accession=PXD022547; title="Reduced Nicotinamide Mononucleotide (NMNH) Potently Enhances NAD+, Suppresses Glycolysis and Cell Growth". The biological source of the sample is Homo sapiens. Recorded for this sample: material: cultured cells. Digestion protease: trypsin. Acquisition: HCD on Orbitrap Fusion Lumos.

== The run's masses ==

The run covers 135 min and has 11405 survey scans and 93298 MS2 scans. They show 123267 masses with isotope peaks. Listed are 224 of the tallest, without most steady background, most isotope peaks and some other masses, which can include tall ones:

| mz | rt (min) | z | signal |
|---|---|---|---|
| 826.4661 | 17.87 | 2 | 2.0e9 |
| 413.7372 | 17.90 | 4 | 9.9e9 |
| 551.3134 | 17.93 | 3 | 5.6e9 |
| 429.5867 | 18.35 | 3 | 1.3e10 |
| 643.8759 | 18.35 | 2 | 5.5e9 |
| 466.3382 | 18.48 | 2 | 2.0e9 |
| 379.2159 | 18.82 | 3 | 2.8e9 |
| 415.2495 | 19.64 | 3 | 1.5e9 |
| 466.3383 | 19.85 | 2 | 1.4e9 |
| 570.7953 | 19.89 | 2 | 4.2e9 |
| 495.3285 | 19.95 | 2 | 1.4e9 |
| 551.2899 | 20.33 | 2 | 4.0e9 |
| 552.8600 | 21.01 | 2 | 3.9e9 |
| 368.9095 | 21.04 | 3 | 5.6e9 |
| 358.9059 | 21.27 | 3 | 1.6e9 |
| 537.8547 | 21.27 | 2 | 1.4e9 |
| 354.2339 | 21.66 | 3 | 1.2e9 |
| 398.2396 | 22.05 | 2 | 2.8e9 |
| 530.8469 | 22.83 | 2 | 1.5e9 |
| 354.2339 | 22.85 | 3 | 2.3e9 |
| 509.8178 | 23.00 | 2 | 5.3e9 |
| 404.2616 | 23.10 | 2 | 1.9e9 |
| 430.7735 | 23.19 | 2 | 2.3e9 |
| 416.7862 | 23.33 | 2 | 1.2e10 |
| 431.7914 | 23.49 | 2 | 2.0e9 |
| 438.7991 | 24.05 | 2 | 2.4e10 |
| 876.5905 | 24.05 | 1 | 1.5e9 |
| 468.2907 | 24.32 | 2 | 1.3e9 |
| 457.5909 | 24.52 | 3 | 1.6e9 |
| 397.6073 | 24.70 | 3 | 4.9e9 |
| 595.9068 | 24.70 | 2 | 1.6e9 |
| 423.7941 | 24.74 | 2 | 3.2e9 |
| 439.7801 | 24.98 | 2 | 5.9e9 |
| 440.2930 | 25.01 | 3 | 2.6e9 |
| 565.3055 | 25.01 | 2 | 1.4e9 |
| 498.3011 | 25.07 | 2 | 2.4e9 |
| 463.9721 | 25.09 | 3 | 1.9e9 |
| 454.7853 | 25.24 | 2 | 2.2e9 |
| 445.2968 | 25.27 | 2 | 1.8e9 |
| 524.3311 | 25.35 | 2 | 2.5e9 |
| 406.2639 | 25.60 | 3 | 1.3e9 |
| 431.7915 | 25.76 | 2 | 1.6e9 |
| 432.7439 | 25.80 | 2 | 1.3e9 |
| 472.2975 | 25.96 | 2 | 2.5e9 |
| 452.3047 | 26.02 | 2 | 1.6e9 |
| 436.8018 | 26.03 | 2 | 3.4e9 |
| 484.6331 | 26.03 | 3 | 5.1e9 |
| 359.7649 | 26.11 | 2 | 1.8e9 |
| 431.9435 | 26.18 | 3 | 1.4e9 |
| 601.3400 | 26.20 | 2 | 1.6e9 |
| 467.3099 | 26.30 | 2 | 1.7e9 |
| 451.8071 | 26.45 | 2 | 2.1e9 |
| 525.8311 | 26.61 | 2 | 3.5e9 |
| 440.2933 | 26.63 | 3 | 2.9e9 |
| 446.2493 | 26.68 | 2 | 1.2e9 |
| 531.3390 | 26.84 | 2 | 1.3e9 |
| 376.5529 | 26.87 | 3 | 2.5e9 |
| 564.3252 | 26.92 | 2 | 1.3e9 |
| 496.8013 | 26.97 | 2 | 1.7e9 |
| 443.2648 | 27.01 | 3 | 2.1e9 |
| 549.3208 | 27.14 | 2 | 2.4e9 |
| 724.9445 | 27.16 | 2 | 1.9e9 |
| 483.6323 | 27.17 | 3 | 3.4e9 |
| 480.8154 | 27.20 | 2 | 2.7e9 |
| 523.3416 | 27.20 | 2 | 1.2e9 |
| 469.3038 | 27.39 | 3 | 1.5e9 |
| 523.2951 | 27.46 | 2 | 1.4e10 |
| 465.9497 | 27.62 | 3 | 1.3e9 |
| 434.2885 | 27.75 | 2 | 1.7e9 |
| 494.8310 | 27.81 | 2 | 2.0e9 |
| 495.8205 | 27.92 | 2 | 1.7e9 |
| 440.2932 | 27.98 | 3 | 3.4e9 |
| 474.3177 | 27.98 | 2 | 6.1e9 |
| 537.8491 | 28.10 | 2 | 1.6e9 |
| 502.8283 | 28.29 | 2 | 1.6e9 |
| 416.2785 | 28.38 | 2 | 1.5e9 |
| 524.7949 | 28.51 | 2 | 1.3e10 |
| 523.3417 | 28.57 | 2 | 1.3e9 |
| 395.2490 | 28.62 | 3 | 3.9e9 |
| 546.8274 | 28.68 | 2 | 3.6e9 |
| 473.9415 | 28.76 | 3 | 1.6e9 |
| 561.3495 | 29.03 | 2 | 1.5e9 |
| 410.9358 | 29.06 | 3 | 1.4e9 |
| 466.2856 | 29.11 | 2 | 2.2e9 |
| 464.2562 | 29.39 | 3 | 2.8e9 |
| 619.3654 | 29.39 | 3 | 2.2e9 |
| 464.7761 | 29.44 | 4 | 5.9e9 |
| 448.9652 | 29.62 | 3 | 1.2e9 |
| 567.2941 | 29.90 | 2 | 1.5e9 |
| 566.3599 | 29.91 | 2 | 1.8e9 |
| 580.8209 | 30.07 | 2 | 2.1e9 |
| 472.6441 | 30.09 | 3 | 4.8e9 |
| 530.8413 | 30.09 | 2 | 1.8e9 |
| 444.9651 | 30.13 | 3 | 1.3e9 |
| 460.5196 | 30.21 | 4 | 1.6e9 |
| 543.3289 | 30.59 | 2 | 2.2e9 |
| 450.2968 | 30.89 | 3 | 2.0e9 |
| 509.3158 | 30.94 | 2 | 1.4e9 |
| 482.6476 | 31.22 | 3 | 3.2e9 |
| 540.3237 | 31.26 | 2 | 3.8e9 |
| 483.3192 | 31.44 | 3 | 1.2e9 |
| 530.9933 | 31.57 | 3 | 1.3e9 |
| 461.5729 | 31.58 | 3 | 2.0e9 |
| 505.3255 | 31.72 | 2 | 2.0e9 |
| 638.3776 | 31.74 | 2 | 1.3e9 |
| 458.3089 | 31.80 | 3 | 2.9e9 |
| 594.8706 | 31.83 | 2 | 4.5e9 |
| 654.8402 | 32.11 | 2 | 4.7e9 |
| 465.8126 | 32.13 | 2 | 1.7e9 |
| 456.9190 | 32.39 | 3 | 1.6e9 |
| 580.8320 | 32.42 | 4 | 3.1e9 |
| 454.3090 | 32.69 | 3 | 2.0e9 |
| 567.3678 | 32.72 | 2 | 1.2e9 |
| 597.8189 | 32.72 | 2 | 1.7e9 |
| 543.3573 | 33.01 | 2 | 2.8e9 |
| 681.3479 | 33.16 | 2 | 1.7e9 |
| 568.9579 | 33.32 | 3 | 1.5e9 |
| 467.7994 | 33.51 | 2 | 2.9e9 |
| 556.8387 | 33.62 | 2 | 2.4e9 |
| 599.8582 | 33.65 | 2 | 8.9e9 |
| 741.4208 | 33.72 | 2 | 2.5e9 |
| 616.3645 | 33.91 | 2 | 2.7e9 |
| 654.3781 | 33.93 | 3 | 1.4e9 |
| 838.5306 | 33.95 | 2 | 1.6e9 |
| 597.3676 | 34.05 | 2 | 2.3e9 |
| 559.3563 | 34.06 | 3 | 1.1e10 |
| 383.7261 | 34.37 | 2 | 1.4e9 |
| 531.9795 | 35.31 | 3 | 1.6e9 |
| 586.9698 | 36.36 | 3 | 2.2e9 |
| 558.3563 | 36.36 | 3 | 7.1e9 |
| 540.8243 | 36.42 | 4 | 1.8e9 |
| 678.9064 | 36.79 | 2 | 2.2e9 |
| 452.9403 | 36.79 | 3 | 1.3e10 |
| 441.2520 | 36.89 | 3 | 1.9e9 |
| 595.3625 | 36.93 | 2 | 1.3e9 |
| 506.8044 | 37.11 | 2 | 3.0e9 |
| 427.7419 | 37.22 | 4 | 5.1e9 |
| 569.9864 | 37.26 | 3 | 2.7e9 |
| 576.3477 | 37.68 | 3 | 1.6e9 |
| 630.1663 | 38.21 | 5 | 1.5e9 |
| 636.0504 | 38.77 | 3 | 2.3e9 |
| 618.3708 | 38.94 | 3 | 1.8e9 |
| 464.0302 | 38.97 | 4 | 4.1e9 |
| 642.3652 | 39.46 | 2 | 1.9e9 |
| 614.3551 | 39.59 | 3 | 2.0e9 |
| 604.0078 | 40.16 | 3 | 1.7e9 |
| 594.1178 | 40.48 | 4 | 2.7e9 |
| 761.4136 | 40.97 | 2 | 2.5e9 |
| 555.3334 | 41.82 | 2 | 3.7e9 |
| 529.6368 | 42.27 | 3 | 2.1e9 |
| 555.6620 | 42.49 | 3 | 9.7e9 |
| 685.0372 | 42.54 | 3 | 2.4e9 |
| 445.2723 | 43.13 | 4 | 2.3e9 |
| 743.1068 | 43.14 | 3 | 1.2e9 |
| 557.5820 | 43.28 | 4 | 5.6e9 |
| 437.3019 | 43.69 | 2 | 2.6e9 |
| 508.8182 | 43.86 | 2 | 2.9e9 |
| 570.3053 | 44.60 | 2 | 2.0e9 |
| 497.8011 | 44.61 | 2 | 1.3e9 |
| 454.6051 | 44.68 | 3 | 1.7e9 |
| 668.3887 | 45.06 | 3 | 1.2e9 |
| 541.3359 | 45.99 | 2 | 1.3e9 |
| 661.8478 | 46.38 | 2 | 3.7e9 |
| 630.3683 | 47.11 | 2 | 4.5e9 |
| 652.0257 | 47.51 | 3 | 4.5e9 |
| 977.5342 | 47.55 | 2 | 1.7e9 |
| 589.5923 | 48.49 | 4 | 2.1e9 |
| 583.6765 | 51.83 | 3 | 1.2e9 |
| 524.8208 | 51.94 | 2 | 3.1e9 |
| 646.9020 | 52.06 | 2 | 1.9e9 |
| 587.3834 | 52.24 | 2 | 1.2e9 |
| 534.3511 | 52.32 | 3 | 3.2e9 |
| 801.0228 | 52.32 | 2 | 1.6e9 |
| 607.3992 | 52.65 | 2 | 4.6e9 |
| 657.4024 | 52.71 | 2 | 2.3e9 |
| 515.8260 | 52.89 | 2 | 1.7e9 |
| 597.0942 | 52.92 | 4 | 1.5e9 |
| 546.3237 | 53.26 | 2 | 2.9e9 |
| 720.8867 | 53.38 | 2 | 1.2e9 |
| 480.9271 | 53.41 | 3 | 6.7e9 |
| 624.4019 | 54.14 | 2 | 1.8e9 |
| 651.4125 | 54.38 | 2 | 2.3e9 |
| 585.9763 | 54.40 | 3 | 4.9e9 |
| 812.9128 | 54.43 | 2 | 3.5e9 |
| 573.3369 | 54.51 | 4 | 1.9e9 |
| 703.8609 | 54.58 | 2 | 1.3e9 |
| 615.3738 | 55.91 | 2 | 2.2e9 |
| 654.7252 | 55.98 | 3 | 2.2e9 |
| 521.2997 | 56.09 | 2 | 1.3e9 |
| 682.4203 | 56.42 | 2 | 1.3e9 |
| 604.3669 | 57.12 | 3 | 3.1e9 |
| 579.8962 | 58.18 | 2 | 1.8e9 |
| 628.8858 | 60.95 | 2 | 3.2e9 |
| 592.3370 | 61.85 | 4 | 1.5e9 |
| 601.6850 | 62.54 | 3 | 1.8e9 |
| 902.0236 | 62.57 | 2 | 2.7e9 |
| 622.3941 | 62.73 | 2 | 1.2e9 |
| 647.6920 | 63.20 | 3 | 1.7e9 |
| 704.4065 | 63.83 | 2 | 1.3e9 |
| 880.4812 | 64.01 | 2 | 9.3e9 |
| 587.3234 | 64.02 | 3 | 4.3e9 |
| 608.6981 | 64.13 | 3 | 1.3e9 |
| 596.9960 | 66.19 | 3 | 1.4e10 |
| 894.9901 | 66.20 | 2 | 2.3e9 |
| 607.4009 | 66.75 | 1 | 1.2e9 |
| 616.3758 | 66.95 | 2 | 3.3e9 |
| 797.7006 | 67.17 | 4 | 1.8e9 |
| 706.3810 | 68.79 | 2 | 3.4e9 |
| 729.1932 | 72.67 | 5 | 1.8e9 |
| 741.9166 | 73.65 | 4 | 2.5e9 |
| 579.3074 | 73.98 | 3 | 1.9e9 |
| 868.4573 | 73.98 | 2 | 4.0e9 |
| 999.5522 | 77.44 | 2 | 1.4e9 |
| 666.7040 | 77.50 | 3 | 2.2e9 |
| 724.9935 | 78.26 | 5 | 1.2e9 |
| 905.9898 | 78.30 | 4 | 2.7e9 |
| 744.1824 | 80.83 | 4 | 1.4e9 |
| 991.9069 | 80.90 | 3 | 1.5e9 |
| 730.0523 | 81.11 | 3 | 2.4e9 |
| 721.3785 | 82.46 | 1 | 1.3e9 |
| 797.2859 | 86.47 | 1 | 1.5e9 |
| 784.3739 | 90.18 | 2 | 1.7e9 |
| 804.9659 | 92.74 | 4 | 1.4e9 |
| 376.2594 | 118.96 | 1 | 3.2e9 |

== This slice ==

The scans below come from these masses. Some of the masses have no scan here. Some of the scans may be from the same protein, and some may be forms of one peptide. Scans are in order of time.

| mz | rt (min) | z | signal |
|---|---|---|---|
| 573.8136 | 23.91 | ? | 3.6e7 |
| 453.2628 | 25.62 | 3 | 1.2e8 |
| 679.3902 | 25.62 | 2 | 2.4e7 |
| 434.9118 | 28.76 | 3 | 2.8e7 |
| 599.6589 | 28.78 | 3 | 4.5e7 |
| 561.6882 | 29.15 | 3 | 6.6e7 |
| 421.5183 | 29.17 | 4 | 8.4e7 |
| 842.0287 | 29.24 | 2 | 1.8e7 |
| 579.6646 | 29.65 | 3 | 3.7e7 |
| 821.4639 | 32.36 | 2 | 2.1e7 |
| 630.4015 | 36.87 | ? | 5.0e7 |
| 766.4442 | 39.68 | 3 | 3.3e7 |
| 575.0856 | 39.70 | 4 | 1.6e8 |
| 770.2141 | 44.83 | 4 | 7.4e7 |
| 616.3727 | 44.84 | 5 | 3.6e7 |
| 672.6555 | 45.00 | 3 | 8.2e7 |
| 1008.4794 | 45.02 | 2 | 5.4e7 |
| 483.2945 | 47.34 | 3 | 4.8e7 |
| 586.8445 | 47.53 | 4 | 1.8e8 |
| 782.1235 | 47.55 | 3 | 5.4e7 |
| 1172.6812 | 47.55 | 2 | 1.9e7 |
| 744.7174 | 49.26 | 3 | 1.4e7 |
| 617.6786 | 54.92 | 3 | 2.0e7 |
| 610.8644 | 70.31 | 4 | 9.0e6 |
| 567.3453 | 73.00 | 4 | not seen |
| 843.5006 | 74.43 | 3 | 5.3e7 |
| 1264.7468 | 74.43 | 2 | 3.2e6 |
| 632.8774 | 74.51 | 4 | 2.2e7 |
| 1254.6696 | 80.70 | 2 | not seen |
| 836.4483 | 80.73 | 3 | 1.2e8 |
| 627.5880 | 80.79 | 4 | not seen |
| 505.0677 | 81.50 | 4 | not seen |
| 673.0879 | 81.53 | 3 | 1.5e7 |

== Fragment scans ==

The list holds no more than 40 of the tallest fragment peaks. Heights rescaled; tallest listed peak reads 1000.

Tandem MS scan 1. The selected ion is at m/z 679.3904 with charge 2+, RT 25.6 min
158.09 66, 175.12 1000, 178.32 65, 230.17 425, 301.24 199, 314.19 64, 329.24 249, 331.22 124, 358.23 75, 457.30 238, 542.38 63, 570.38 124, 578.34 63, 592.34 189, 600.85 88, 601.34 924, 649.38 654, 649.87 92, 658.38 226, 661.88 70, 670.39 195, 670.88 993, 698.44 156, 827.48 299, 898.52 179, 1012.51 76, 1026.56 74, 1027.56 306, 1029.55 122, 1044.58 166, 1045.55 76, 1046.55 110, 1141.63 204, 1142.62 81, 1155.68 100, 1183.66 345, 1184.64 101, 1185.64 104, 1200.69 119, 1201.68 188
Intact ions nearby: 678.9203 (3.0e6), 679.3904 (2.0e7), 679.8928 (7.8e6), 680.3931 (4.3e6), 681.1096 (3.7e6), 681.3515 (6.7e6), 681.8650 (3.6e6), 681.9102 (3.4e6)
Ranked matches: {"[TMT6plex]-VQLQEAERR": 0.99}
Labelled peaks:
175.12	y1
331.22	y2
1029.55	y8
329.24	b1
457.30	b2
570.38	b3
698.44	b4
827.48	b5
898.52	b6
1027.56	b7
1183.66	b8
592.34	b8++
158.09	y1-NH3
314.19	y2-NH3
1012.51	y8-NH3
301.24	a1
542.38	a3
1155.68	a8
670.39	prec-H2O++
670.88	prec-NH3++
230.17	intact tag

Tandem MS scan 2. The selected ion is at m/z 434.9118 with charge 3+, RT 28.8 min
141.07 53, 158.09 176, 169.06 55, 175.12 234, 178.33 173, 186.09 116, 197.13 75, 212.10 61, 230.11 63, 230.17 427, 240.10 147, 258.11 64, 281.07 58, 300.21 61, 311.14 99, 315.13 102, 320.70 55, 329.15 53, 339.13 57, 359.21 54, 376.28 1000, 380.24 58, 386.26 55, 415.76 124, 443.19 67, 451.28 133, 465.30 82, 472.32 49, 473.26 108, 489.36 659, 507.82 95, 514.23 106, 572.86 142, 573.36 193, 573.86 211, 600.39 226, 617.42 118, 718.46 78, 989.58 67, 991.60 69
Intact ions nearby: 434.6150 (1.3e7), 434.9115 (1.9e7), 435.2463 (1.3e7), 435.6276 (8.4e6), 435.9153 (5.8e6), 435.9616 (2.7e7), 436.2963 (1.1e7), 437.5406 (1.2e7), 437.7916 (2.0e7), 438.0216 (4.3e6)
Ranked matches: {"NAEQAATQLK[TMT6plex]": 0.99}
Labelled peaks:
376.28	y1
489.36	y2
617.42	y3
718.46	y4
186.09	b2
315.13	b3
443.19	b4
514.23	b5
600.39	y3-NH3
169.06	b2-NH3
158.09	a2
212.10	internal TQ-H2O
230.11	internal TQ
240.10	internal EQ-H2O
258.11	internal EQ
311.14	internal AEQ-H2O
329.15	internal AEQ
230.17	intact tag

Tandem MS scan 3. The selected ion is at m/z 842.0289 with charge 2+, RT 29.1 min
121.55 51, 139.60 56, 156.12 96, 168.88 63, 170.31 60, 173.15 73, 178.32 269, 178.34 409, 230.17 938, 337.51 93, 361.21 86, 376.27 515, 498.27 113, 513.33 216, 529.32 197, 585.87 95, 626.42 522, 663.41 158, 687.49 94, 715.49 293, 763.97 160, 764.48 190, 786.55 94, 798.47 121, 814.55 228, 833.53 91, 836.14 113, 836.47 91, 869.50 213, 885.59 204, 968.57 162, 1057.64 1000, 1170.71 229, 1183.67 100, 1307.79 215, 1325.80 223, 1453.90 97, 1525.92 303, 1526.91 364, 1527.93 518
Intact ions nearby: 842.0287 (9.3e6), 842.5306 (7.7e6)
Ranked matches: {"[TMT6plex]-QK[TMT6plex]VAGDLHK[TMT6plex]": 0.99}
Labelled peaks:
376.27	y1
513.33	y2
626.42	y3
798.47	y5
869.50	y6
968.57	y7
663.41	y8++
715.49	b2
814.55	b3
885.59	b4
1057.64	b6
529.32	b6++
1170.71	b7
585.87	b7++
1307.79	b8
687.49	a2
230.17	intact tag

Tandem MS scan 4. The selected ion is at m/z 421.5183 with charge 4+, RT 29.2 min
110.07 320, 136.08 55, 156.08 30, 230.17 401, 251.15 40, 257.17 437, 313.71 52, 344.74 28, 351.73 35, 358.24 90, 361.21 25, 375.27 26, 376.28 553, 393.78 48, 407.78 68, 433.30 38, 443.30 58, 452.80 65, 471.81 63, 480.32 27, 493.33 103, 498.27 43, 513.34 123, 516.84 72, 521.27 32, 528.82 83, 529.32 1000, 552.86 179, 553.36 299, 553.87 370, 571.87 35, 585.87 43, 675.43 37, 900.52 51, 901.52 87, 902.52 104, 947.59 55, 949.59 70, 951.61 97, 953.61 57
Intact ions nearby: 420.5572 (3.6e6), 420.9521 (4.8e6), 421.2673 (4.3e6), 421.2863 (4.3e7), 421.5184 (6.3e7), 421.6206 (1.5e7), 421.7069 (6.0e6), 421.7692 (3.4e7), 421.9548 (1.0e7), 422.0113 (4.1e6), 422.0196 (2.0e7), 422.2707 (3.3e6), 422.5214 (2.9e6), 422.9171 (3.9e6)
Same neutral mass as scan 3, at another charge and at about the same time. Shared peaks include that scan's b6++, b7++, y1 and y2.
Ranked matches: {"[TMT6plex]-QK[TMT6plex]VAGDLHK[TMT6plex]": 0.99}
Labelled peaks:
376.28	y1
513.34	y2
257.17	y2++
313.71	y3++
358.24	b2++
407.78	b3++
443.30	b4++
471.81	b5++
529.32	b6++
585.87	b7++
251.15	internal LH
110.07	H immonium
230.17	intact tag

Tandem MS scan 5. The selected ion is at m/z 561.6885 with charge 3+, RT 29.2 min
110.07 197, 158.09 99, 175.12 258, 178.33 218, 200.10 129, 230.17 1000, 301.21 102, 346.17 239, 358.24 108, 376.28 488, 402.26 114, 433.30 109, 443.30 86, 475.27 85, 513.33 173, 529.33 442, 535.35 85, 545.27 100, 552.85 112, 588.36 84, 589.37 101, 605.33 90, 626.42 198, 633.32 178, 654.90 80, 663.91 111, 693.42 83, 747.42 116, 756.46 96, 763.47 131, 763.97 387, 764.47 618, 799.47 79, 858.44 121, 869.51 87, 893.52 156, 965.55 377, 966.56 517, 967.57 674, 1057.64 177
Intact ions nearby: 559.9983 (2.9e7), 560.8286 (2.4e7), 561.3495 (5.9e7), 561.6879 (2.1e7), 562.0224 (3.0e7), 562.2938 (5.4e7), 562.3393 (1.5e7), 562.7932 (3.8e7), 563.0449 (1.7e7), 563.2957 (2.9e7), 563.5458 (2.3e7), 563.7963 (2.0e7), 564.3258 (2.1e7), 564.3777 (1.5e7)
The same neutral mass as scan 3, at another charge and at about the same time. Shared peaks include scan 3's b6, b6++, y1, y2, y3 and y6.
Ranked matches: {"[TMT6plex]-QK[TMT6plex]VAGDLHK[TMT6plex]": 0.99}
Labelled peaks:
376.28	y1
513.33	y2
626.42	y3
869.51	y6
358.24	b2++
443.30	b4++
1057.64	b6
529.33	b6++
654.90	y8-NH3++
110.07	H immonium
230.17	intact tag

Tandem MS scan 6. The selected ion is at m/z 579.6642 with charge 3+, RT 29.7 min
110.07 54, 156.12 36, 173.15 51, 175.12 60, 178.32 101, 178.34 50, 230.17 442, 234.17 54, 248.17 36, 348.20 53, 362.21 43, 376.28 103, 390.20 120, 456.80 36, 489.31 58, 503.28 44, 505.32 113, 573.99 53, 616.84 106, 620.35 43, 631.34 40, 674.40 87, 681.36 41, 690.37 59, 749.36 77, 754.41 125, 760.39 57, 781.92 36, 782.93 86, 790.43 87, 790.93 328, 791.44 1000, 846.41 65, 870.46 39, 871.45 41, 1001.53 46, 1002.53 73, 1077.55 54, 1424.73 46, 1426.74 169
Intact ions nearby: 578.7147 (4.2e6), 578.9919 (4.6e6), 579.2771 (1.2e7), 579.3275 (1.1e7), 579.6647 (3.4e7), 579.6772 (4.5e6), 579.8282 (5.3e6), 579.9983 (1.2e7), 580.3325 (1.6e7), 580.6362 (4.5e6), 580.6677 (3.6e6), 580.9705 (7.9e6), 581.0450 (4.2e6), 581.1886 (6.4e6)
Ranked matches: {"[TMT6plex]-C[Carbamidomethyl]IQEK[TMT6plex]DEK[TMT6plex]": 0.99}
Labelled peaks:
376.28	y1
505.32	y2
620.35	y3
489.31	y4++
674.40	y7++
390.20	b1
503.28	b2
631.34	b3
760.39	b4
616.84	b6++
681.36	b7++
362.21	a1
573.99	prec-NH3+++
230.17	intact tag

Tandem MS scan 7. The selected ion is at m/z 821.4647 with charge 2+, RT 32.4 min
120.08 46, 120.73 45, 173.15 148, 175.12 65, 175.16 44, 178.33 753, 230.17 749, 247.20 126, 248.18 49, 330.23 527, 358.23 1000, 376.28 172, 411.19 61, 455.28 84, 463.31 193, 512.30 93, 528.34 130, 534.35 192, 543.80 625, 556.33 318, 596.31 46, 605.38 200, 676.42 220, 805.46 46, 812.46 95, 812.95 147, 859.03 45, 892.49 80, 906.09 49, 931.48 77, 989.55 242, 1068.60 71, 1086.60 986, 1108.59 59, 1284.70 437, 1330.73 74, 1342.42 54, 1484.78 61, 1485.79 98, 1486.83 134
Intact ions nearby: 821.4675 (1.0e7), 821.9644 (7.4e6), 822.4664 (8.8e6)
Ranked matches: {"[TMT6plex]-QPTPPSEAAASK[TMT6plex]": 0.99}
Labelled peaks:
376.28	y1
463.31	y2
534.35	y3
605.38	y4
676.42	y5
805.46	y6
892.49	y7
989.55	y8
1086.60	y9
543.80	y9++
1284.70	y11
358.23	b1
455.28	b2
556.33	b3
1108.59	b9
1068.60	y9-H2O
330.23	a1
528.34	a3
812.46	prec-H2O++
812.95	prec-NH3++
411.19	internal PPSE
230.17	intact tag

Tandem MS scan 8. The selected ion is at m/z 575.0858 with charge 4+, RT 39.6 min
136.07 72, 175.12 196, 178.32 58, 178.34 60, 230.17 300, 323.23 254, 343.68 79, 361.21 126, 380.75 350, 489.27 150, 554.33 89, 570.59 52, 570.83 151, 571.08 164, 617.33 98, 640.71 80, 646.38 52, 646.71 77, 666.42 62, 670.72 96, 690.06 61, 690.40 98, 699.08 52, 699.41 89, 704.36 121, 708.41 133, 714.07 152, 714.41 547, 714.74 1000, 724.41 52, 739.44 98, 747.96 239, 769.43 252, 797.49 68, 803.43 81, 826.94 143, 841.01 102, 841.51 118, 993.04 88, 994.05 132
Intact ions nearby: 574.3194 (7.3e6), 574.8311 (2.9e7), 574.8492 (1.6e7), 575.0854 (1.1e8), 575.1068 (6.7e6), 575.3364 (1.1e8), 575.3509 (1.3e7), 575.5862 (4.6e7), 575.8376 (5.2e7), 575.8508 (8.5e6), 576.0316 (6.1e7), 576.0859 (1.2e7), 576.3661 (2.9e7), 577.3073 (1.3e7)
Ranked matches: {"[TMT6plex]-MQQSVYVK[TMT6plex]DDK[TMT6plex]IR": 0.99}
Labelled peaks:
175.12	y1
323.23	y3++
380.75	y4++
666.42	y7++
747.96	y8++
797.49	y9++
841.01	y10++
646.38	y12+++
361.21	b1
489.27	b2
617.33	b3
704.36	b4
803.43	b5
769.43	b9++
826.94	b10++
670.72	b11+++
708.41	b12+++
739.44	y8-NH3++
570.59	prec-H2O++++
570.83	prec-NH3++++
136.07	Y immonium
230.17	intact tag
571.08	prec-NH3++++ isotope
646.71	y12+++ isotope
841.51	y10++ isotope

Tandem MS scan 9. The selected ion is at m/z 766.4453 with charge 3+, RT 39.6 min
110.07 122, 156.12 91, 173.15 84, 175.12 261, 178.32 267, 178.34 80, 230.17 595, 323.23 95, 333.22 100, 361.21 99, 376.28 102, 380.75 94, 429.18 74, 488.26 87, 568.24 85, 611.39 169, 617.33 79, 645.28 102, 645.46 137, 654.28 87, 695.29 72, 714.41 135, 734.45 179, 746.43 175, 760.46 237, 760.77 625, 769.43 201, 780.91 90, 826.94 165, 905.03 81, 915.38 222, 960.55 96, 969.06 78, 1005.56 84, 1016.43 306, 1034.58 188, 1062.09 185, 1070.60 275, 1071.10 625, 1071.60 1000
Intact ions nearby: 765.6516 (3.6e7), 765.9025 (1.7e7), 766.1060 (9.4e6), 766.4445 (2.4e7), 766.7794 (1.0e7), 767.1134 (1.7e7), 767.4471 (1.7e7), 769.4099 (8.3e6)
Same neutral mass as scan 8, at another charge and at about the same time. Shared peaks include scan 8's b1, b3, b9++, b10++, y1, y3++ and y4++.
Ranked matches: {"[TMT6plex]-MQQSVYVK[TMT6plex]DDK[TMT6plex]IR": 0.99}
Labelled peaks:
175.12	y1
645.46	y3
323.23	y3++
380.75	y4++
905.03	y11++
969.06	y12++
361.21	b1
617.33	b3
769.43	b9++
826.94	b10++
1005.56	b11++
960.55	y12-NH3++
333.22	a1
760.77	prec-NH3+++
230.17	intact tag

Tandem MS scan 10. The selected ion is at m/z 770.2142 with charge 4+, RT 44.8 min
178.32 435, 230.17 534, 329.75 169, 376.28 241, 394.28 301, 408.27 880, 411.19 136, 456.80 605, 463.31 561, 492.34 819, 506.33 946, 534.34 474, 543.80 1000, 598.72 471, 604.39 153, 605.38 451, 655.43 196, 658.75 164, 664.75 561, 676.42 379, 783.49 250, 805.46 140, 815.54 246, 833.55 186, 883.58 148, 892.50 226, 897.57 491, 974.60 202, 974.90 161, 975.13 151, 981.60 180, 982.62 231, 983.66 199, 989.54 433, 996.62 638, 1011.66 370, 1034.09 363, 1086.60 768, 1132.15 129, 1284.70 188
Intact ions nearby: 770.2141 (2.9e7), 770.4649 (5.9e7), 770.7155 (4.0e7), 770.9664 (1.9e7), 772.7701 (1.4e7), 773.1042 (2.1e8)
Relative to scan 7, the neutral mass is about 1435.91 Da heavier. Shared peaks include scan 7's y4, y5, y6, y7, y8, y9, y9++ and y11.
Ranked matches: {"[TMT6plex]-K[TMT6plex]VEPVPVTK[TMT6plex]QPTPPSEAAASK[TMT6plex]": 0.99}
Labelled peaks:
376.28	y1
463.31	y2
534.34	y3
605.38	y4
676.42	y5
805.46	y6
892.50	y7
989.54	y8
1086.60	y9
543.80	y9++
1284.70	y11
1034.09	y16++
1132.15	y18++
815.54	b3
408.27	b3++
456.80	b4++
1011.66	b5
506.33	b5++
604.39	b7++
833.55	b9++
897.57	b10++
598.72	b10+++
996.62	b12++
664.75	b12+++
983.66	a5
411.19	internal PPSE
783.49	internal PVTK[TMT6plex]Q
230.17	intact tag

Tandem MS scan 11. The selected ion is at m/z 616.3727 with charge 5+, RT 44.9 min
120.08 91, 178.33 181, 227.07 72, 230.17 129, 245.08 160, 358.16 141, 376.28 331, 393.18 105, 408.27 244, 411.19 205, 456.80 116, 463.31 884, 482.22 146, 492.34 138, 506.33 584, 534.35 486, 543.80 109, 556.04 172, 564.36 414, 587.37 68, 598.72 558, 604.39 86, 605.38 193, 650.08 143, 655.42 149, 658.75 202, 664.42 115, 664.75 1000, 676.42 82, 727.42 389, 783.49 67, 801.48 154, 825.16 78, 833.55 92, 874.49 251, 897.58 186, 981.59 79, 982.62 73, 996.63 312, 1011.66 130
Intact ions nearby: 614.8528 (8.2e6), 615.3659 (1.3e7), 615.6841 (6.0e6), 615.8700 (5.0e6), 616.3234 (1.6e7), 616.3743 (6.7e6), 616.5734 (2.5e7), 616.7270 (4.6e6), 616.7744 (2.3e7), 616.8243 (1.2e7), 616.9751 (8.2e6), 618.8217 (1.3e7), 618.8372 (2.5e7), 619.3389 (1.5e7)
Same neutral mass as scan 10, in a different charge state and at about the same time. Recurring here: that scan's b12++, b12+++, y1, y2, y3, y4, y5 and y9++.
Ranked matches: {"[TMT6plex]-K[TMT6plex]VEPVPVTK[TMT6plex]QPTPPSEAAASK[TMT6plex]": 0.99}
Labelled peaks:
376.28	y1
463.31	y2
534.35	y3
605.38	y4
676.42	y5
543.80	y9++
408.27	b3++
456.80	b4++
1011.66	b5
506.33	b5++
604.39	b7++
833.55	b9++
556.04	b9+++
897.58	b10++
598.72	b10+++
996.63	b12++
664.75	b12+++
801.48	b16+++
825.16	b17+++
587.37	y4-H2O
874.49	y7-H2O
411.19	internal PPSE
482.22	internal PPSEA
783.49	internal PVTK[TMT6plex]Q
230.17	intact tag

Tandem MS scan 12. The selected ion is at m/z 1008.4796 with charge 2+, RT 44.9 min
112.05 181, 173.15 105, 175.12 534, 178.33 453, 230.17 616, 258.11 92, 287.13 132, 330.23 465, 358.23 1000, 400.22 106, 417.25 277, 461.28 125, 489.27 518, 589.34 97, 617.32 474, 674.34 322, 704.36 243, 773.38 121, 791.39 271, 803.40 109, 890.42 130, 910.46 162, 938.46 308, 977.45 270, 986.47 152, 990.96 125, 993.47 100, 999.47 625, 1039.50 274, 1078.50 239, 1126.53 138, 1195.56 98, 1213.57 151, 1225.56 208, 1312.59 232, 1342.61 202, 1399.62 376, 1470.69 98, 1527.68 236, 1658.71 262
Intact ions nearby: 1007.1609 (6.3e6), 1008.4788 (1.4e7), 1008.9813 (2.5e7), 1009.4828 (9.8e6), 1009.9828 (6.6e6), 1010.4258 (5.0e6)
Ranked matches: {"[TMT6plex]-QMQSSFTSSEQELER": 0.99}
Labelled peaks:
175.12	y1
417.25	y3
674.34	y5
803.40	y6
890.42	y7
977.45	y8
1078.50	y9
1225.56	y10
1312.59	y11
1399.62	y12
1527.68	y13
1658.71	y14
358.23	b1
489.27	b2
617.32	b3
704.36	b4
791.39	b5
938.46	b6
1039.50	b7
1126.53	b8
1213.57	b9
1342.61	b10
1470.69	b11
287.13	y2-NH3
400.22	y3-NH3
773.38	b5-H2O
1195.56	b9-H2O
330.23	a1
461.28	a2
589.34	a3
910.46	a6
999.47	prec-H2O++
258.11	internal EQ
230.17	intact tag

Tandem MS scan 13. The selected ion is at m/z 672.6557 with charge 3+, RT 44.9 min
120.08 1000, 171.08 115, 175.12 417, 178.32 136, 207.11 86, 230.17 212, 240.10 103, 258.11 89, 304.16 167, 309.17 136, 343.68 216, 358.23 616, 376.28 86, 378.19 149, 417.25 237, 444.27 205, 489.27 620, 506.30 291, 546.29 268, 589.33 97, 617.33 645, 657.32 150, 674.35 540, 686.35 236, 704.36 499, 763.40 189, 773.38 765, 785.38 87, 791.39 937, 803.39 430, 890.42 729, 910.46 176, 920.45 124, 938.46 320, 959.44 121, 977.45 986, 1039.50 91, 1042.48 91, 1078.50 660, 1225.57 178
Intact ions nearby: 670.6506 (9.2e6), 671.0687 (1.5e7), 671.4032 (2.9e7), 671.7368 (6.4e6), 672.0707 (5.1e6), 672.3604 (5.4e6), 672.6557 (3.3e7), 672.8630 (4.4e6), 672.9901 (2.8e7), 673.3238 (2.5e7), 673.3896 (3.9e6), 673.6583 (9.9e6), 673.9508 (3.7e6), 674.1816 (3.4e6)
Same neutral mass as scan 12, at another charge and at about the same time. Shared peaks include scan 12's y1, y3, y5, y6, y7, y8, y9 and y10.
Ranked matches: {"[TMT6plex]-QMQSSFTSSEQELER": 0.99}
Labelled peaks:
175.12	y1
304.16	y2
417.25	y3
546.29	y4
674.35	y5
803.39	y6
890.42	y7
977.45	y8
1078.50	y9
1225.57	y10
358.23	b1
489.27	b2
617.33	b3
704.36	b4
791.39	b5
938.46	b6
1039.50	b7
657.32	y5-NH3
785.38	y6-H2O
959.44	y8-H2O
686.35	b4-H2O
773.38	b5-H2O
920.45	b6-H2O
589.33	a3
763.40	a5
910.46	a6
240.10	internal EQ-H2O
258.11	internal EQ
120.08	F immonium
230.17	intact tag

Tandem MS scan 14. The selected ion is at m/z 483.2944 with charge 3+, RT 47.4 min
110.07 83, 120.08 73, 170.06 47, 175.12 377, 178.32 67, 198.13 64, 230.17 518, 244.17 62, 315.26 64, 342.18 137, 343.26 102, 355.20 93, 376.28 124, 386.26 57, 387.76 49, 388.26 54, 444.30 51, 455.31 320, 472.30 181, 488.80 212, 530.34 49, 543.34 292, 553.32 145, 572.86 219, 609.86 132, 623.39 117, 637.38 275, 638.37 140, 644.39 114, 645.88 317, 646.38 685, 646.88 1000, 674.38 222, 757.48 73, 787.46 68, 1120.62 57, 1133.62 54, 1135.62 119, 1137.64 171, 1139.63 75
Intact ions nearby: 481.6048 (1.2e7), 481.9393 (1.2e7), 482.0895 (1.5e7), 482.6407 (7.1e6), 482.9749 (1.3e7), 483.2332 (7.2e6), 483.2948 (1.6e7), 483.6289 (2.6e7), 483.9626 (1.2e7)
Ranked matches: {"[TMT6plex]-LEAMLK[TMT6plex]ER": 0.99}
Labelled peaks:
175.12	y1
387.76	y4++
488.80	y6++
553.32	y7++
343.26	b1
472.30	b2
543.34	b3
674.38	b4
787.46	b5
572.86	b6++
637.38	b7++
644.39	y3-NH3
757.48	y4-NH3
315.26	a1
444.30	a2
646.38	a4
230.17	intact tag

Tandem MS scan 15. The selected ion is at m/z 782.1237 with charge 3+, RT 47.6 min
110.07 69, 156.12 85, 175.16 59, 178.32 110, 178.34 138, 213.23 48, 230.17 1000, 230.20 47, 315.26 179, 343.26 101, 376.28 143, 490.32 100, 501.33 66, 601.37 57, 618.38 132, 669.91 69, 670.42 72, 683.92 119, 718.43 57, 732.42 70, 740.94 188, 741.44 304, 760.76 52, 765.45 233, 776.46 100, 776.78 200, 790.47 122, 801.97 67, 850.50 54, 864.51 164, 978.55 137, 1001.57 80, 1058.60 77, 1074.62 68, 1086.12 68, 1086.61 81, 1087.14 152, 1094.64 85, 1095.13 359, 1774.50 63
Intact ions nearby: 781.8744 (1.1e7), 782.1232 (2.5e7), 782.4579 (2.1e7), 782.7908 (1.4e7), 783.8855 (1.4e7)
Ranked matches: {"[TMT6plex]-IGTLEK[TMT6plex]EHNVFQNK[TMT6plex]": 0.99}
Labelled peaks:
376.28	y1
490.32	y2
618.38	y3
765.45	y4
864.51	y5
978.55	y6
1001.57	y13++
343.26	b1
501.33	b3
683.92	b8++
740.94	b9++
790.47	b10++
732.42	b9-NH3++
315.26	a1
776.46	prec-NH3+++
110.07	H immonium
230.17	intact tag
741.44	b9++ isotope
776.78	prec-NH3+++ isotope

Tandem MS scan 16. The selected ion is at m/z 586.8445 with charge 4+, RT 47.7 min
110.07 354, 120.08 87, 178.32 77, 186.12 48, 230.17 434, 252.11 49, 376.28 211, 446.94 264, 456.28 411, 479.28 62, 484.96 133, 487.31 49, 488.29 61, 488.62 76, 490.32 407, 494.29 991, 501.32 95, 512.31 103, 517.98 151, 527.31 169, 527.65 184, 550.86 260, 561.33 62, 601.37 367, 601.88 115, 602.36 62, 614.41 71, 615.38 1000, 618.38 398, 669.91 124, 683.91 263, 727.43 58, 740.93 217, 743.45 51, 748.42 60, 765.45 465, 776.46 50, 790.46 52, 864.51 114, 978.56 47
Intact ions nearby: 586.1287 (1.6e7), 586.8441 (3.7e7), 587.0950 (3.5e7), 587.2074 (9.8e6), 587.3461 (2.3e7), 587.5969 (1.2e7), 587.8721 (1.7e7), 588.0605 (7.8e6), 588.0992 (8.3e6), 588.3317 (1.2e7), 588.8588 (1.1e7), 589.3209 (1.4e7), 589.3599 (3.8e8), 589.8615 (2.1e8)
The same neutral mass as scan 15, in a different charge state and at about the same time. The peaks in common include that scan's b9++, b10++, y1, y2, y3, y4, y5 and y6.
Ranked matches: {"[TMT6plex]-IGTLEK[TMT6plex]EHNVFQNK[TMT6plex]": 0.99}
Labelled peaks:
376.28	y1
490.32	y2
618.38	y3
765.45	y4
864.51	y5
978.56	y6
501.32	b3
614.41	b4
743.45	b5
550.86	b6++
615.38	b7++
683.91	b8++
456.28	b8+++
740.93	b9++
494.29	b9+++
790.46	b10++
527.31	b10+++
748.42	y4-NH3
252.11	internal HN
487.31	internal EK[TMT6plex]
110.07	H immonium
120.08	F immonium
230.17	intact tag
527.65	b10+++ isotope

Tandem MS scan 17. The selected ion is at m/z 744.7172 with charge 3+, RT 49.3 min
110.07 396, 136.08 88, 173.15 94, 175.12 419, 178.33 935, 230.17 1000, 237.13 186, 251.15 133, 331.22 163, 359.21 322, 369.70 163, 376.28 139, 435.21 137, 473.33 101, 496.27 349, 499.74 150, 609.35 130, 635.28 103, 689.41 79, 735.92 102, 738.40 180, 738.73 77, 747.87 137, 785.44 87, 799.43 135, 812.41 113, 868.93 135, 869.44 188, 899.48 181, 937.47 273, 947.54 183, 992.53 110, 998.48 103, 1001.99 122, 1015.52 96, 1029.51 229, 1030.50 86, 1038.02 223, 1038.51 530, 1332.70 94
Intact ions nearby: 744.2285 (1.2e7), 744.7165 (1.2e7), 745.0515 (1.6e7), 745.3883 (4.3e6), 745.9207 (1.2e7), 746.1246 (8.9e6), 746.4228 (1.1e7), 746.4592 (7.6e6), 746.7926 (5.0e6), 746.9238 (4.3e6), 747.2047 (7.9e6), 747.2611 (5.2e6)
Ranked matches: {"[TMT6plex]-EHLEMELEK[TMT6plex]AEMER": 0.99}
Labelled peaks:
175.12	y1
635.28	y5
992.53	y6
747.87	y10++
812.41	y11++
868.93	y12++
937.47	y13++
359.21	b1
496.27	b2
609.35	b3
738.40	b4
369.70	b4++
869.44	b5
998.48	b6
499.74	b6++
799.43	b9++
899.48	b11++
1029.51	b13++
331.22	a1
738.73	prec-H2O+++
251.15	internal HL
110.07	H immonium
230.17	intact tag

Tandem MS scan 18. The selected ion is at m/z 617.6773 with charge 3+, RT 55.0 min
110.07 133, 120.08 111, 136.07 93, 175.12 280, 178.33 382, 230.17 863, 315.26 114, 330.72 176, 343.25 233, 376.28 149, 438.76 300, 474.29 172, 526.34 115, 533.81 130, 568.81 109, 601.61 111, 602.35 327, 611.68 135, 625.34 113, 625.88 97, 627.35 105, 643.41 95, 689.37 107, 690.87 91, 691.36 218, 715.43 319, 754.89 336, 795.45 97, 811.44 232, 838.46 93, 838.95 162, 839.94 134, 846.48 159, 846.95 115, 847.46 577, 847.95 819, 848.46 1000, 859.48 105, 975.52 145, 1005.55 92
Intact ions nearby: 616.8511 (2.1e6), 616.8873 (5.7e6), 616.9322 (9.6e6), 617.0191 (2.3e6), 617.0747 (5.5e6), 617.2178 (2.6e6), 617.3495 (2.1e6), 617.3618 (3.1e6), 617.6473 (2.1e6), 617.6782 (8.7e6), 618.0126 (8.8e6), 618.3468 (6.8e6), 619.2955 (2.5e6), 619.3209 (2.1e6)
Ranked matches: {"[TMT6plex]-LMQLMESEQK[TMT6plex]R": 0.99}
Labelled peaks:
175.12	y1
330.72	y3++
438.76	y5++
1005.55	y6
625.34	y8++
689.37	y9++
754.89	y10++
343.25	b1
474.29	b2
602.35	b3
715.43	b4
846.48	b5
975.52	b6
643.41	y3-NH3
859.48	y5-NH3
315.26	a1
611.68	prec-H2O+++
230.17	intact tag

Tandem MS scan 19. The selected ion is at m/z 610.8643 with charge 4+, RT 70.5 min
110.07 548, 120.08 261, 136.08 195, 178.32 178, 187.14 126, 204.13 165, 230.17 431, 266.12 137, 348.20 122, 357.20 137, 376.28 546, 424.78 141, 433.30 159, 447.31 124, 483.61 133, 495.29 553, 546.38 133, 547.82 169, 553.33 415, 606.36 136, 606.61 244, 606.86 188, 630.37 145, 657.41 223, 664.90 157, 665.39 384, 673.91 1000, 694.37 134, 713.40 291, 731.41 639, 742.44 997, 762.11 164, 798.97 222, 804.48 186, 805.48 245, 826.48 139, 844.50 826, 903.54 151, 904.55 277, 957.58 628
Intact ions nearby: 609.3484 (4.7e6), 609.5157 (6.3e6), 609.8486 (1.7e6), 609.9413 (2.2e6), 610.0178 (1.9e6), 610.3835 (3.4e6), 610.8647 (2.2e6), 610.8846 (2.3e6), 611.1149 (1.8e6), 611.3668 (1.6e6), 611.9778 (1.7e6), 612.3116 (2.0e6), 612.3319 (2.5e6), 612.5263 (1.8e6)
Ranked matches: {"[TMT6plex]-GELTTLIHQLQEK[TMT6plex]DK[TMT6plex]": 0.99}
Labelled peaks:
376.28	y1
424.78	y3++
553.33	y5++
673.91	y7++
742.44	y8++
495.29	y8+++
798.97	y9++
630.37	b4
731.41	b5
844.50	b6
957.58	b7
547.82	b8++
664.90	y7-H2O++
665.39	y7-NH3++
713.40	b5-H2O
826.48	b6-H2O
606.36	prec-H2O++++
606.61	prec-NH3++++
266.12	internal HQ
110.07	H immonium
230.17	intact tag
606.86	prec-NH3++++ isotope

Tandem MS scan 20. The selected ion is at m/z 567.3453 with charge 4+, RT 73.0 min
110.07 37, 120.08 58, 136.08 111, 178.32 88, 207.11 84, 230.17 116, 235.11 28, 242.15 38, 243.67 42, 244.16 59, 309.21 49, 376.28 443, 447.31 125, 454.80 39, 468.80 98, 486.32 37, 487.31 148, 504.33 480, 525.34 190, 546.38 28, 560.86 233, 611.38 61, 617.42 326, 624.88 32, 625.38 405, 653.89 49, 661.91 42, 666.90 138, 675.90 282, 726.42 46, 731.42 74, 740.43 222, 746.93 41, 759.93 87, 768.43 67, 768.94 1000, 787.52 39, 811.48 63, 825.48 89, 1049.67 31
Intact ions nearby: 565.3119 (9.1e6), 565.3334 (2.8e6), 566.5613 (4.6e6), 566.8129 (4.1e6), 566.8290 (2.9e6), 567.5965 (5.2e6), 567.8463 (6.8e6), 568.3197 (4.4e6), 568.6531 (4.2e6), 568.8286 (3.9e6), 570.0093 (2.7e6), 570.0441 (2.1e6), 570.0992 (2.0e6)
Ranked matches: {"[TMT6plex]-YK[TMT6plex]SVLAETEGILQK[TMT6plex]": 0.99}
Labelled peaks:
376.28	y1
504.33	y2
617.42	y3
309.21	y3++
787.52	y5
468.80	b4++
1049.67	b5
525.34	b5++
560.86	b6++
625.38	b7++
675.90	b8++
740.43	b9++
768.94	b10++
825.48	b11++
486.32	y2-H2O
487.31	y2-NH3
244.16	y2-NH3++
666.90	b8-H2O++
731.42	b9-H2O++
759.93	b10-H2O++
242.15	internal LQ
136.08	Y immonium
230.17	intact tag

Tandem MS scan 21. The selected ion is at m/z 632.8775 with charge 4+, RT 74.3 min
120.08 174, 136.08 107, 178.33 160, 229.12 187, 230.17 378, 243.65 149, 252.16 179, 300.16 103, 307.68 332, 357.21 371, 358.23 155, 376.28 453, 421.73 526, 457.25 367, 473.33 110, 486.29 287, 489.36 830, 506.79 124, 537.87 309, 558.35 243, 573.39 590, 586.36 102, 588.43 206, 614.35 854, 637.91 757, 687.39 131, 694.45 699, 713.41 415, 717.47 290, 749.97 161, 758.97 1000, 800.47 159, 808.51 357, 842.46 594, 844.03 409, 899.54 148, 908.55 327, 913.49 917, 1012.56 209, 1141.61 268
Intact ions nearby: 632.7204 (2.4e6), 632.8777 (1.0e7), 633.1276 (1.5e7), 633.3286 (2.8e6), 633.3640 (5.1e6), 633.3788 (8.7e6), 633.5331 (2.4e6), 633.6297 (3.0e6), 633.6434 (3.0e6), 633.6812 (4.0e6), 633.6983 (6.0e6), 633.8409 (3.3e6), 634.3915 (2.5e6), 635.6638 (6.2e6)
Ranked matches: {"[TMT6plex]-QQQVEAVELEAK[TMT6plex]EVLK[TMT6plex]": 0.99}
Labelled peaks:
376.28	y1
489.36	y2
588.43	y3
717.47	y4
537.87	y5++
573.39	y6++
637.91	y7++
694.45	y8++
758.97	y9++
808.51	y10++
844.03	y11++
908.55	y12++
358.23	b1
486.29	b2
614.35	b3
713.41	b4
842.46	b5
913.49	b6
1012.56	b7
1141.61	b8
749.97	y9-H2O++
899.54	y12-H2O++
586.36	a3
229.12	internal VE
300.16	internal VEA
558.35	internal EAK[TMT6plex]
687.39	internal EAK[TMT6plex]E
230.17	intact tag

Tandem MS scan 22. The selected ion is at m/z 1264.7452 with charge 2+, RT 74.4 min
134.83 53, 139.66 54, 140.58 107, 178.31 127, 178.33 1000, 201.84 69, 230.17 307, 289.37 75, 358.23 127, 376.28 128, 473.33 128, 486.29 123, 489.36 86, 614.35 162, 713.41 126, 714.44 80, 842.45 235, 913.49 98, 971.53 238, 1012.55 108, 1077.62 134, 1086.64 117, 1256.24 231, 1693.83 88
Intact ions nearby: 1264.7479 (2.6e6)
The same neutral mass as scan 21, in a different charge state and at about the same time. Recurring here: that scan's b2, b3, b4, b5, b6, b7, y1 and y2.
Ranked matches: {"[TMT6plex]-QQQVEAVELEAK[TMT6plex]EVLK[TMT6plex]": 0.99}
Labelled peaks:
376.28	y1
489.36	y2
358.23	b1
486.29	b2
614.35	b3
713.41	b4
842.45	b5
913.49	b6
1012.55	b7
1077.62	y15-NH3++
1256.24	prec-NH3++
230.17	intact tag

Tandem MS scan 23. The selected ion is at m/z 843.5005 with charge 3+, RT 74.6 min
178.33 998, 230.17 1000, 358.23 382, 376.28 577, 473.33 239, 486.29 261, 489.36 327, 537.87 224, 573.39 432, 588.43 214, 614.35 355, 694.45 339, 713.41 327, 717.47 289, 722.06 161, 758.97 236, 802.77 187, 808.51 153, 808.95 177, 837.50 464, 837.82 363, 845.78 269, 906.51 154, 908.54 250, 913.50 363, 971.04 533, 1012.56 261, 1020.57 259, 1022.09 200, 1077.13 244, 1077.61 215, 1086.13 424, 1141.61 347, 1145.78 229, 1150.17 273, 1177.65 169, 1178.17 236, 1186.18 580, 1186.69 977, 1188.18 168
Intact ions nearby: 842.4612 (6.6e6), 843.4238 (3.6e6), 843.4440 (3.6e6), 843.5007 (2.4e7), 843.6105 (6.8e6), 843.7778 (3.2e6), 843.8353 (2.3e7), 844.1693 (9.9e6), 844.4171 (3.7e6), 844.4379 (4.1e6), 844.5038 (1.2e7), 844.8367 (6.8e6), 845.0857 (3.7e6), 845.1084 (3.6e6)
The same neutral mass as scan 21, in a different charge state and at about the same time. The peaks in common include scan 21's y3, y4, y5++, y6++, y8++, y9++, y10++ and y12++.
Ranked matches: {"[TMT6plex]-QQQVEAVELEAK[TMT6plex]EVLK[TMT6plex]": 0.99}
Labelled peaks:
376.28	y1
489.36	y2
588.43	y3
717.47	y4
537.87	y5++
1145.78	y6
573.39	y6++
694.45	y8++
758.97	y9++
808.51	y10++
908.54	y12++
1022.09	y14++
1086.13	y15++
358.23	b1
486.29	b2
614.35	b3
713.41	b4
913.50	b6
1012.56	b7
1141.61	b8
906.51	b12++
971.04	b13++
1020.57	b14++
1077.13	b15++
1077.61	y15-NH3++
837.50	prec-H2O+++
837.82	prec-NH3+++
230.17	intact tag

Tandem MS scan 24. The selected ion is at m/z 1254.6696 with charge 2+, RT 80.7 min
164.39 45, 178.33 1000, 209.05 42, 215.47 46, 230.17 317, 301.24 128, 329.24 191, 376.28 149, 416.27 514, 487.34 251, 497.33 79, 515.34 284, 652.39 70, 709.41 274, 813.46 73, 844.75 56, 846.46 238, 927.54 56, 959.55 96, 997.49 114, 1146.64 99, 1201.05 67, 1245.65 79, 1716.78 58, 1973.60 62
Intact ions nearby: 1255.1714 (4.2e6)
Ranked matches: {"[TMT6plex]-VSVPSNLSYGEWLHGFEK[TMT6plex] isolated at M+1": 0.95}
Labelled peaks:
376.28	y1
652.39	y3
709.41	y4
846.46	y5
959.55	y6
329.24	b1
416.27	b2
515.34	b3
813.46	b6
497.33	b3-H2O
301.24	a1
487.34	a3
1245.65	prec-NH3++
230.17	intact tag

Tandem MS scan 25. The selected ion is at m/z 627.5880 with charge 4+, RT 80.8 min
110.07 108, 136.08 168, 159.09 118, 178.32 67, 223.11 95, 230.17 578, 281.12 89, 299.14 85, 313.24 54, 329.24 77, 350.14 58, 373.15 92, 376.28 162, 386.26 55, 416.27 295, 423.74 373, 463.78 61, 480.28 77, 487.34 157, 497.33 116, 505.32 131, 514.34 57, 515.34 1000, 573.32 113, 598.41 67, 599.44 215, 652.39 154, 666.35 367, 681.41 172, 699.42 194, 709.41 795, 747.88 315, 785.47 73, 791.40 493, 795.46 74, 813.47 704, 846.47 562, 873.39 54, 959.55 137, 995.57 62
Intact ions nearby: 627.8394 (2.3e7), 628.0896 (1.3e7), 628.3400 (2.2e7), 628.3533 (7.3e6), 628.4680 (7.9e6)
Ranked matches: {"[TMT6plex]-VSVPSNLSYGEWLHGFEK[TMT6plex]": 0.99}
Labelled peaks:
376.28	y1
505.32	y2
652.39	y3
709.41	y4
846.47	y5
423.74	y5++
959.55	y6
480.28	y6++
573.32	y7++
666.35	y9++
747.88	y10++
791.40	y11++
329.24	b1
416.27	b2
515.34	b3
699.42	b5
813.47	b6
497.33	b3-H2O
681.41	b5-H2O
795.46	b6-H2O
995.57	b8-H2O
487.34	a3
785.47	a6
281.12	internal PSN-H2O
299.14	internal PSN
350.14	internal YGE
373.15	internal GEW
110.07	H immonium
136.08	Y immonium
159.09	W immonium
230.17	intact tag

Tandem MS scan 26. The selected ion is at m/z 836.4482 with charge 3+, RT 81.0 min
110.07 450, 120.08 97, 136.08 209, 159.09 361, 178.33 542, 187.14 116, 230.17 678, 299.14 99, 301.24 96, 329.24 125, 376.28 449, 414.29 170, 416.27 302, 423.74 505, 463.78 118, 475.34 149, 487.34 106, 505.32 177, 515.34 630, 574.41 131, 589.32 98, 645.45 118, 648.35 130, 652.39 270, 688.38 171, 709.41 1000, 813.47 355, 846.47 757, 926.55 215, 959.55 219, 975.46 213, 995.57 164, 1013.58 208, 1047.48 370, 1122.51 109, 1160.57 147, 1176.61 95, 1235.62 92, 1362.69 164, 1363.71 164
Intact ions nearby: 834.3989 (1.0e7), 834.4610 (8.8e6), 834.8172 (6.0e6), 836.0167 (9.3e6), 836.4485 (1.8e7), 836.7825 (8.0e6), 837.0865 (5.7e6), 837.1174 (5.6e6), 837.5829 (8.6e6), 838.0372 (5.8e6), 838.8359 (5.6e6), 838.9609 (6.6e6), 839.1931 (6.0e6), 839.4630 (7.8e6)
Same neutral mass as scan 25, at another charge and at about the same time. The peaks in common include scan 25's b6, y1, y2, y3, y4, y5, y5++ and y6.
Ranked matches: {"[TMT6plex]-VSVPSNLSYGEWLHGFEK[TMT6plex]": 0.99}
Labelled peaks:
376.28	y1
505.32	y2
652.39	y3
709.41	y4
846.47	y5
423.74	y5++
959.55	y6
329.24	b1
416.27	b2
515.34	b3
813.47	b6
926.55	b7
1013.58	b8
995.57	b8-H2O
301.24	a1
487.34	a3
299.14	internal PSN
110.07	H immonium
120.08	F immonium
136.08	Y immonium
159.09	W immonium
230.17	intact tag

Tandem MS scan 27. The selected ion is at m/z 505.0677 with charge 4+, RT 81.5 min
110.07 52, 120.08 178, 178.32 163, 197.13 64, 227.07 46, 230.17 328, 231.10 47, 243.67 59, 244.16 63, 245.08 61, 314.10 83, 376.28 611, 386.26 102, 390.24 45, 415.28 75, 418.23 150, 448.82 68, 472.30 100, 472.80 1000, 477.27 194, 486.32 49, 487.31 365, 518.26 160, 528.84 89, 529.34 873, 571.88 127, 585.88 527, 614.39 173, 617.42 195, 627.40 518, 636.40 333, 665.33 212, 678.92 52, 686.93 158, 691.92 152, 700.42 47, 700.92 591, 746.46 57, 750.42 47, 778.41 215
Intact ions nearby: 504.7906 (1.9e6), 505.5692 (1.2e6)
Ranked matches: {"[TMT6plex]-ELK[TMT6plex]DLLTELQK[TMT6plex]": 0.99}
Labelled peaks:
376.28	y1
617.42	y3
746.46	y4
472.30	b2
415.28	b3++
472.80	b4++
529.34	b5++
585.88	b6++
636.40	b7++
700.92	b8++
486.32	y2-H2O
487.31	y2-NH3
244.16	y2-NH3++
627.40	b7-H2O++
691.92	b8-H2O++
231.10	internal TE
230.17	intact tag

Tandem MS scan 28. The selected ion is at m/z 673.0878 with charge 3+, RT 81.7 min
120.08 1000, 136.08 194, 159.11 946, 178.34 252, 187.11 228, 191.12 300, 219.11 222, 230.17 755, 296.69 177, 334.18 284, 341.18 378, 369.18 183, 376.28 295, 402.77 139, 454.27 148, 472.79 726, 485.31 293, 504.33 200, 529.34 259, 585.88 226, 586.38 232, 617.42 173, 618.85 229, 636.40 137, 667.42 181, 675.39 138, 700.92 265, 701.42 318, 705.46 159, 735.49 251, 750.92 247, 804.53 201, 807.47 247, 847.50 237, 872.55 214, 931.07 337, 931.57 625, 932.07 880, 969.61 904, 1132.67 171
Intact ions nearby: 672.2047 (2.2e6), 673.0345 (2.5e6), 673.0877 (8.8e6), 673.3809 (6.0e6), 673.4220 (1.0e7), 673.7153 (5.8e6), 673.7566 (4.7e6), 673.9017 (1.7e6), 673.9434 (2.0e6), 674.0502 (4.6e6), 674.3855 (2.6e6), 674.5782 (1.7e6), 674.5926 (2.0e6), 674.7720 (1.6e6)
Same neutral mass as scan 27, at another charge and at about the same time. Recurring here: scan 27's b4++, b5++, b6++, b7++, b8++, y1 and y3.
Ranked matches: {"[TMT6plex]-ELK[TMT6plex]DLLTELQK[TMT6plex]": 0.99}
Labelled peaks:
376.28	y1
504.33	y2
617.42	y3
847.50	y5
472.79	b4++
529.34	b5++
585.88	b6++
636.40	b7++
700.92	b8++
667.42	prec-NH3+++
586.38	internal LK[TMT6plex]D
230.17	intact tag
701.42	b8++ isotope

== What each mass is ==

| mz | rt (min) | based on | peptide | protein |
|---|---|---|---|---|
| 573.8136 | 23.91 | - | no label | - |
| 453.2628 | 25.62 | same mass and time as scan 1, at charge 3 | [TMT6plex]-VQLQEAERR | KTN1 |
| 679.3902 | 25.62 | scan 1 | [TMT6plex]-VQLQEAERR | KTN1 |
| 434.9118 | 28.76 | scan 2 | NAEQAATQLK[TMT6plex] | KTN1 |
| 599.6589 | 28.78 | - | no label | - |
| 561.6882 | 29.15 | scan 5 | [TMT6plex]-QK[TMT6plex]VAGDLHK[TMT6plex] | KTN1 |
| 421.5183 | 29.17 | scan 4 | [TMT6plex]-QK[TMT6plex]VAGDLHK[TMT6plex] | KTN1 |
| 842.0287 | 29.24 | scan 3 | [TMT6plex]-QK[TMT6plex]VAGDLHK[TMT6plex] | KTN1 |
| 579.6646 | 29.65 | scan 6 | [TMT6plex]-C[Carbamidomethyl]IQEK[TMT6plex]DEK[TMT6plex] | KTN1 |
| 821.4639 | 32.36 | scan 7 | [TMT6plex]-QPTPPSEAAASK[TMT6plex] | KTN1 |
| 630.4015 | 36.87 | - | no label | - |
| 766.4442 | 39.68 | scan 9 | [TMT6plex]-MQQSVYVK[TMT6plex]DDK[TMT6plex]IR | KTN1 |
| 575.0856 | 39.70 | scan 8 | [TMT6plex]-MQQSVYVK[TMT6plex]DDK[TMT6plex]IR | KTN1 |
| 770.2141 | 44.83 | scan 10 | [TMT6plex]-K[TMT6plex]VEPVPVTK[TMT6plex]QPTPPSEAAASK[TMT6plex] | KTN1 |
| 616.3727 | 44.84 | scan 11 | [TMT6plex]-K[TMT6plex]VEPVPVTK[TMT6plex]QPTPPSEAAASK[TMT6plex] | KTN1 |
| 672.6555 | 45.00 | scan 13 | [TMT6plex]-QMQSSFTSSEQELER | KTN1 |
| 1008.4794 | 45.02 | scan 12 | [TMT6plex]-QMQSSFTSSEQELER | KTN1 |
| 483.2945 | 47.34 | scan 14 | [TMT6plex]-LEAMLK[TMT6plex]ER | KTN1 |
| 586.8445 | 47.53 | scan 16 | [TMT6plex]-IGTLEK[TMT6plex]EHNVFQNK[TMT6plex] | KTN1 |
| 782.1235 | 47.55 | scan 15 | [TMT6plex]-IGTLEK[TMT6plex]EHNVFQNK[TMT6plex] | KTN1 |
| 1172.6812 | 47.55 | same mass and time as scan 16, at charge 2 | [TMT6plex]-IGTLEK[TMT6plex]EHNVFQNK[TMT6plex] | KTN1 |
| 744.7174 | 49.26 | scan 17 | [TMT6plex]-EHLEMELEK[TMT6plex]AEMER | KTN1 |
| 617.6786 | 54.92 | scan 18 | [TMT6plex]-LMQLMESEQK[TMT6plex]R | KTN1 |
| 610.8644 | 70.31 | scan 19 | [TMT6plex]-GELTTLIHQLQEK[TMT6plex]DK[TMT6plex] | KTN1 |
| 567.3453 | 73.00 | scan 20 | [TMT6plex]-YK[TMT6plex]SVLAETEGILQK[TMT6plex] | KTN1 |
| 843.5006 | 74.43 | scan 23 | [TMT6plex]-QQQVEAVELEAK[TMT6plex]EVLK[TMT6plex] | KTN1 |
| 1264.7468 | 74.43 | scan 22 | [TMT6plex]-QQQVEAVELEAK[TMT6plex]EVLK[TMT6plex] | KTN1 |
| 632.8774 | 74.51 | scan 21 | [TMT6plex]-QQQVEAVELEAK[TMT6plex]EVLK[TMT6plex] | KTN1 |
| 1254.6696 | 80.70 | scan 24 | [TMT6plex]-VSVPSNLSYGEWLHGFEK[TMT6plex] isolated at M+1 | KTN1 |
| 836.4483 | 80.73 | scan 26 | [TMT6plex]-VSVPSNLSYGEWLHGFEK[TMT6plex] | KTN1 |
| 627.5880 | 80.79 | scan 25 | [TMT6plex]-VSVPSNLSYGEWLHGFEK[TMT6plex] | KTN1 |
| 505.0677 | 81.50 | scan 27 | [TMT6plex]-ELK[TMT6plex]DLLTELQK[TMT6plex] | KTN1 |
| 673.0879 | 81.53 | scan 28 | [TMT6plex]-ELK[TMT6plex]DLLTELQK[TMT6plex] | KTN1 |

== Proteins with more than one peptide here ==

- Scans 1, 2, 3, 4, 5, 6, 7, 8, 9, 10, 11, 12, 13, 14, 15, 16, 17, 18, 19, 20, 21, 22, 23, 24, 25, 26, 27 and 28: 17 peptides of Kinectin (KTN1, Q86UP2). These scans cover residues 142-162, 325-339, 380-393, 478-496, 550-560, 671-683, 736-743, 945-952, 1062-1077, 1083-1100, 1139-1152, 1177-1191, 1207-1220, 1229-1239 and 1277-1285 of its 1357 residues.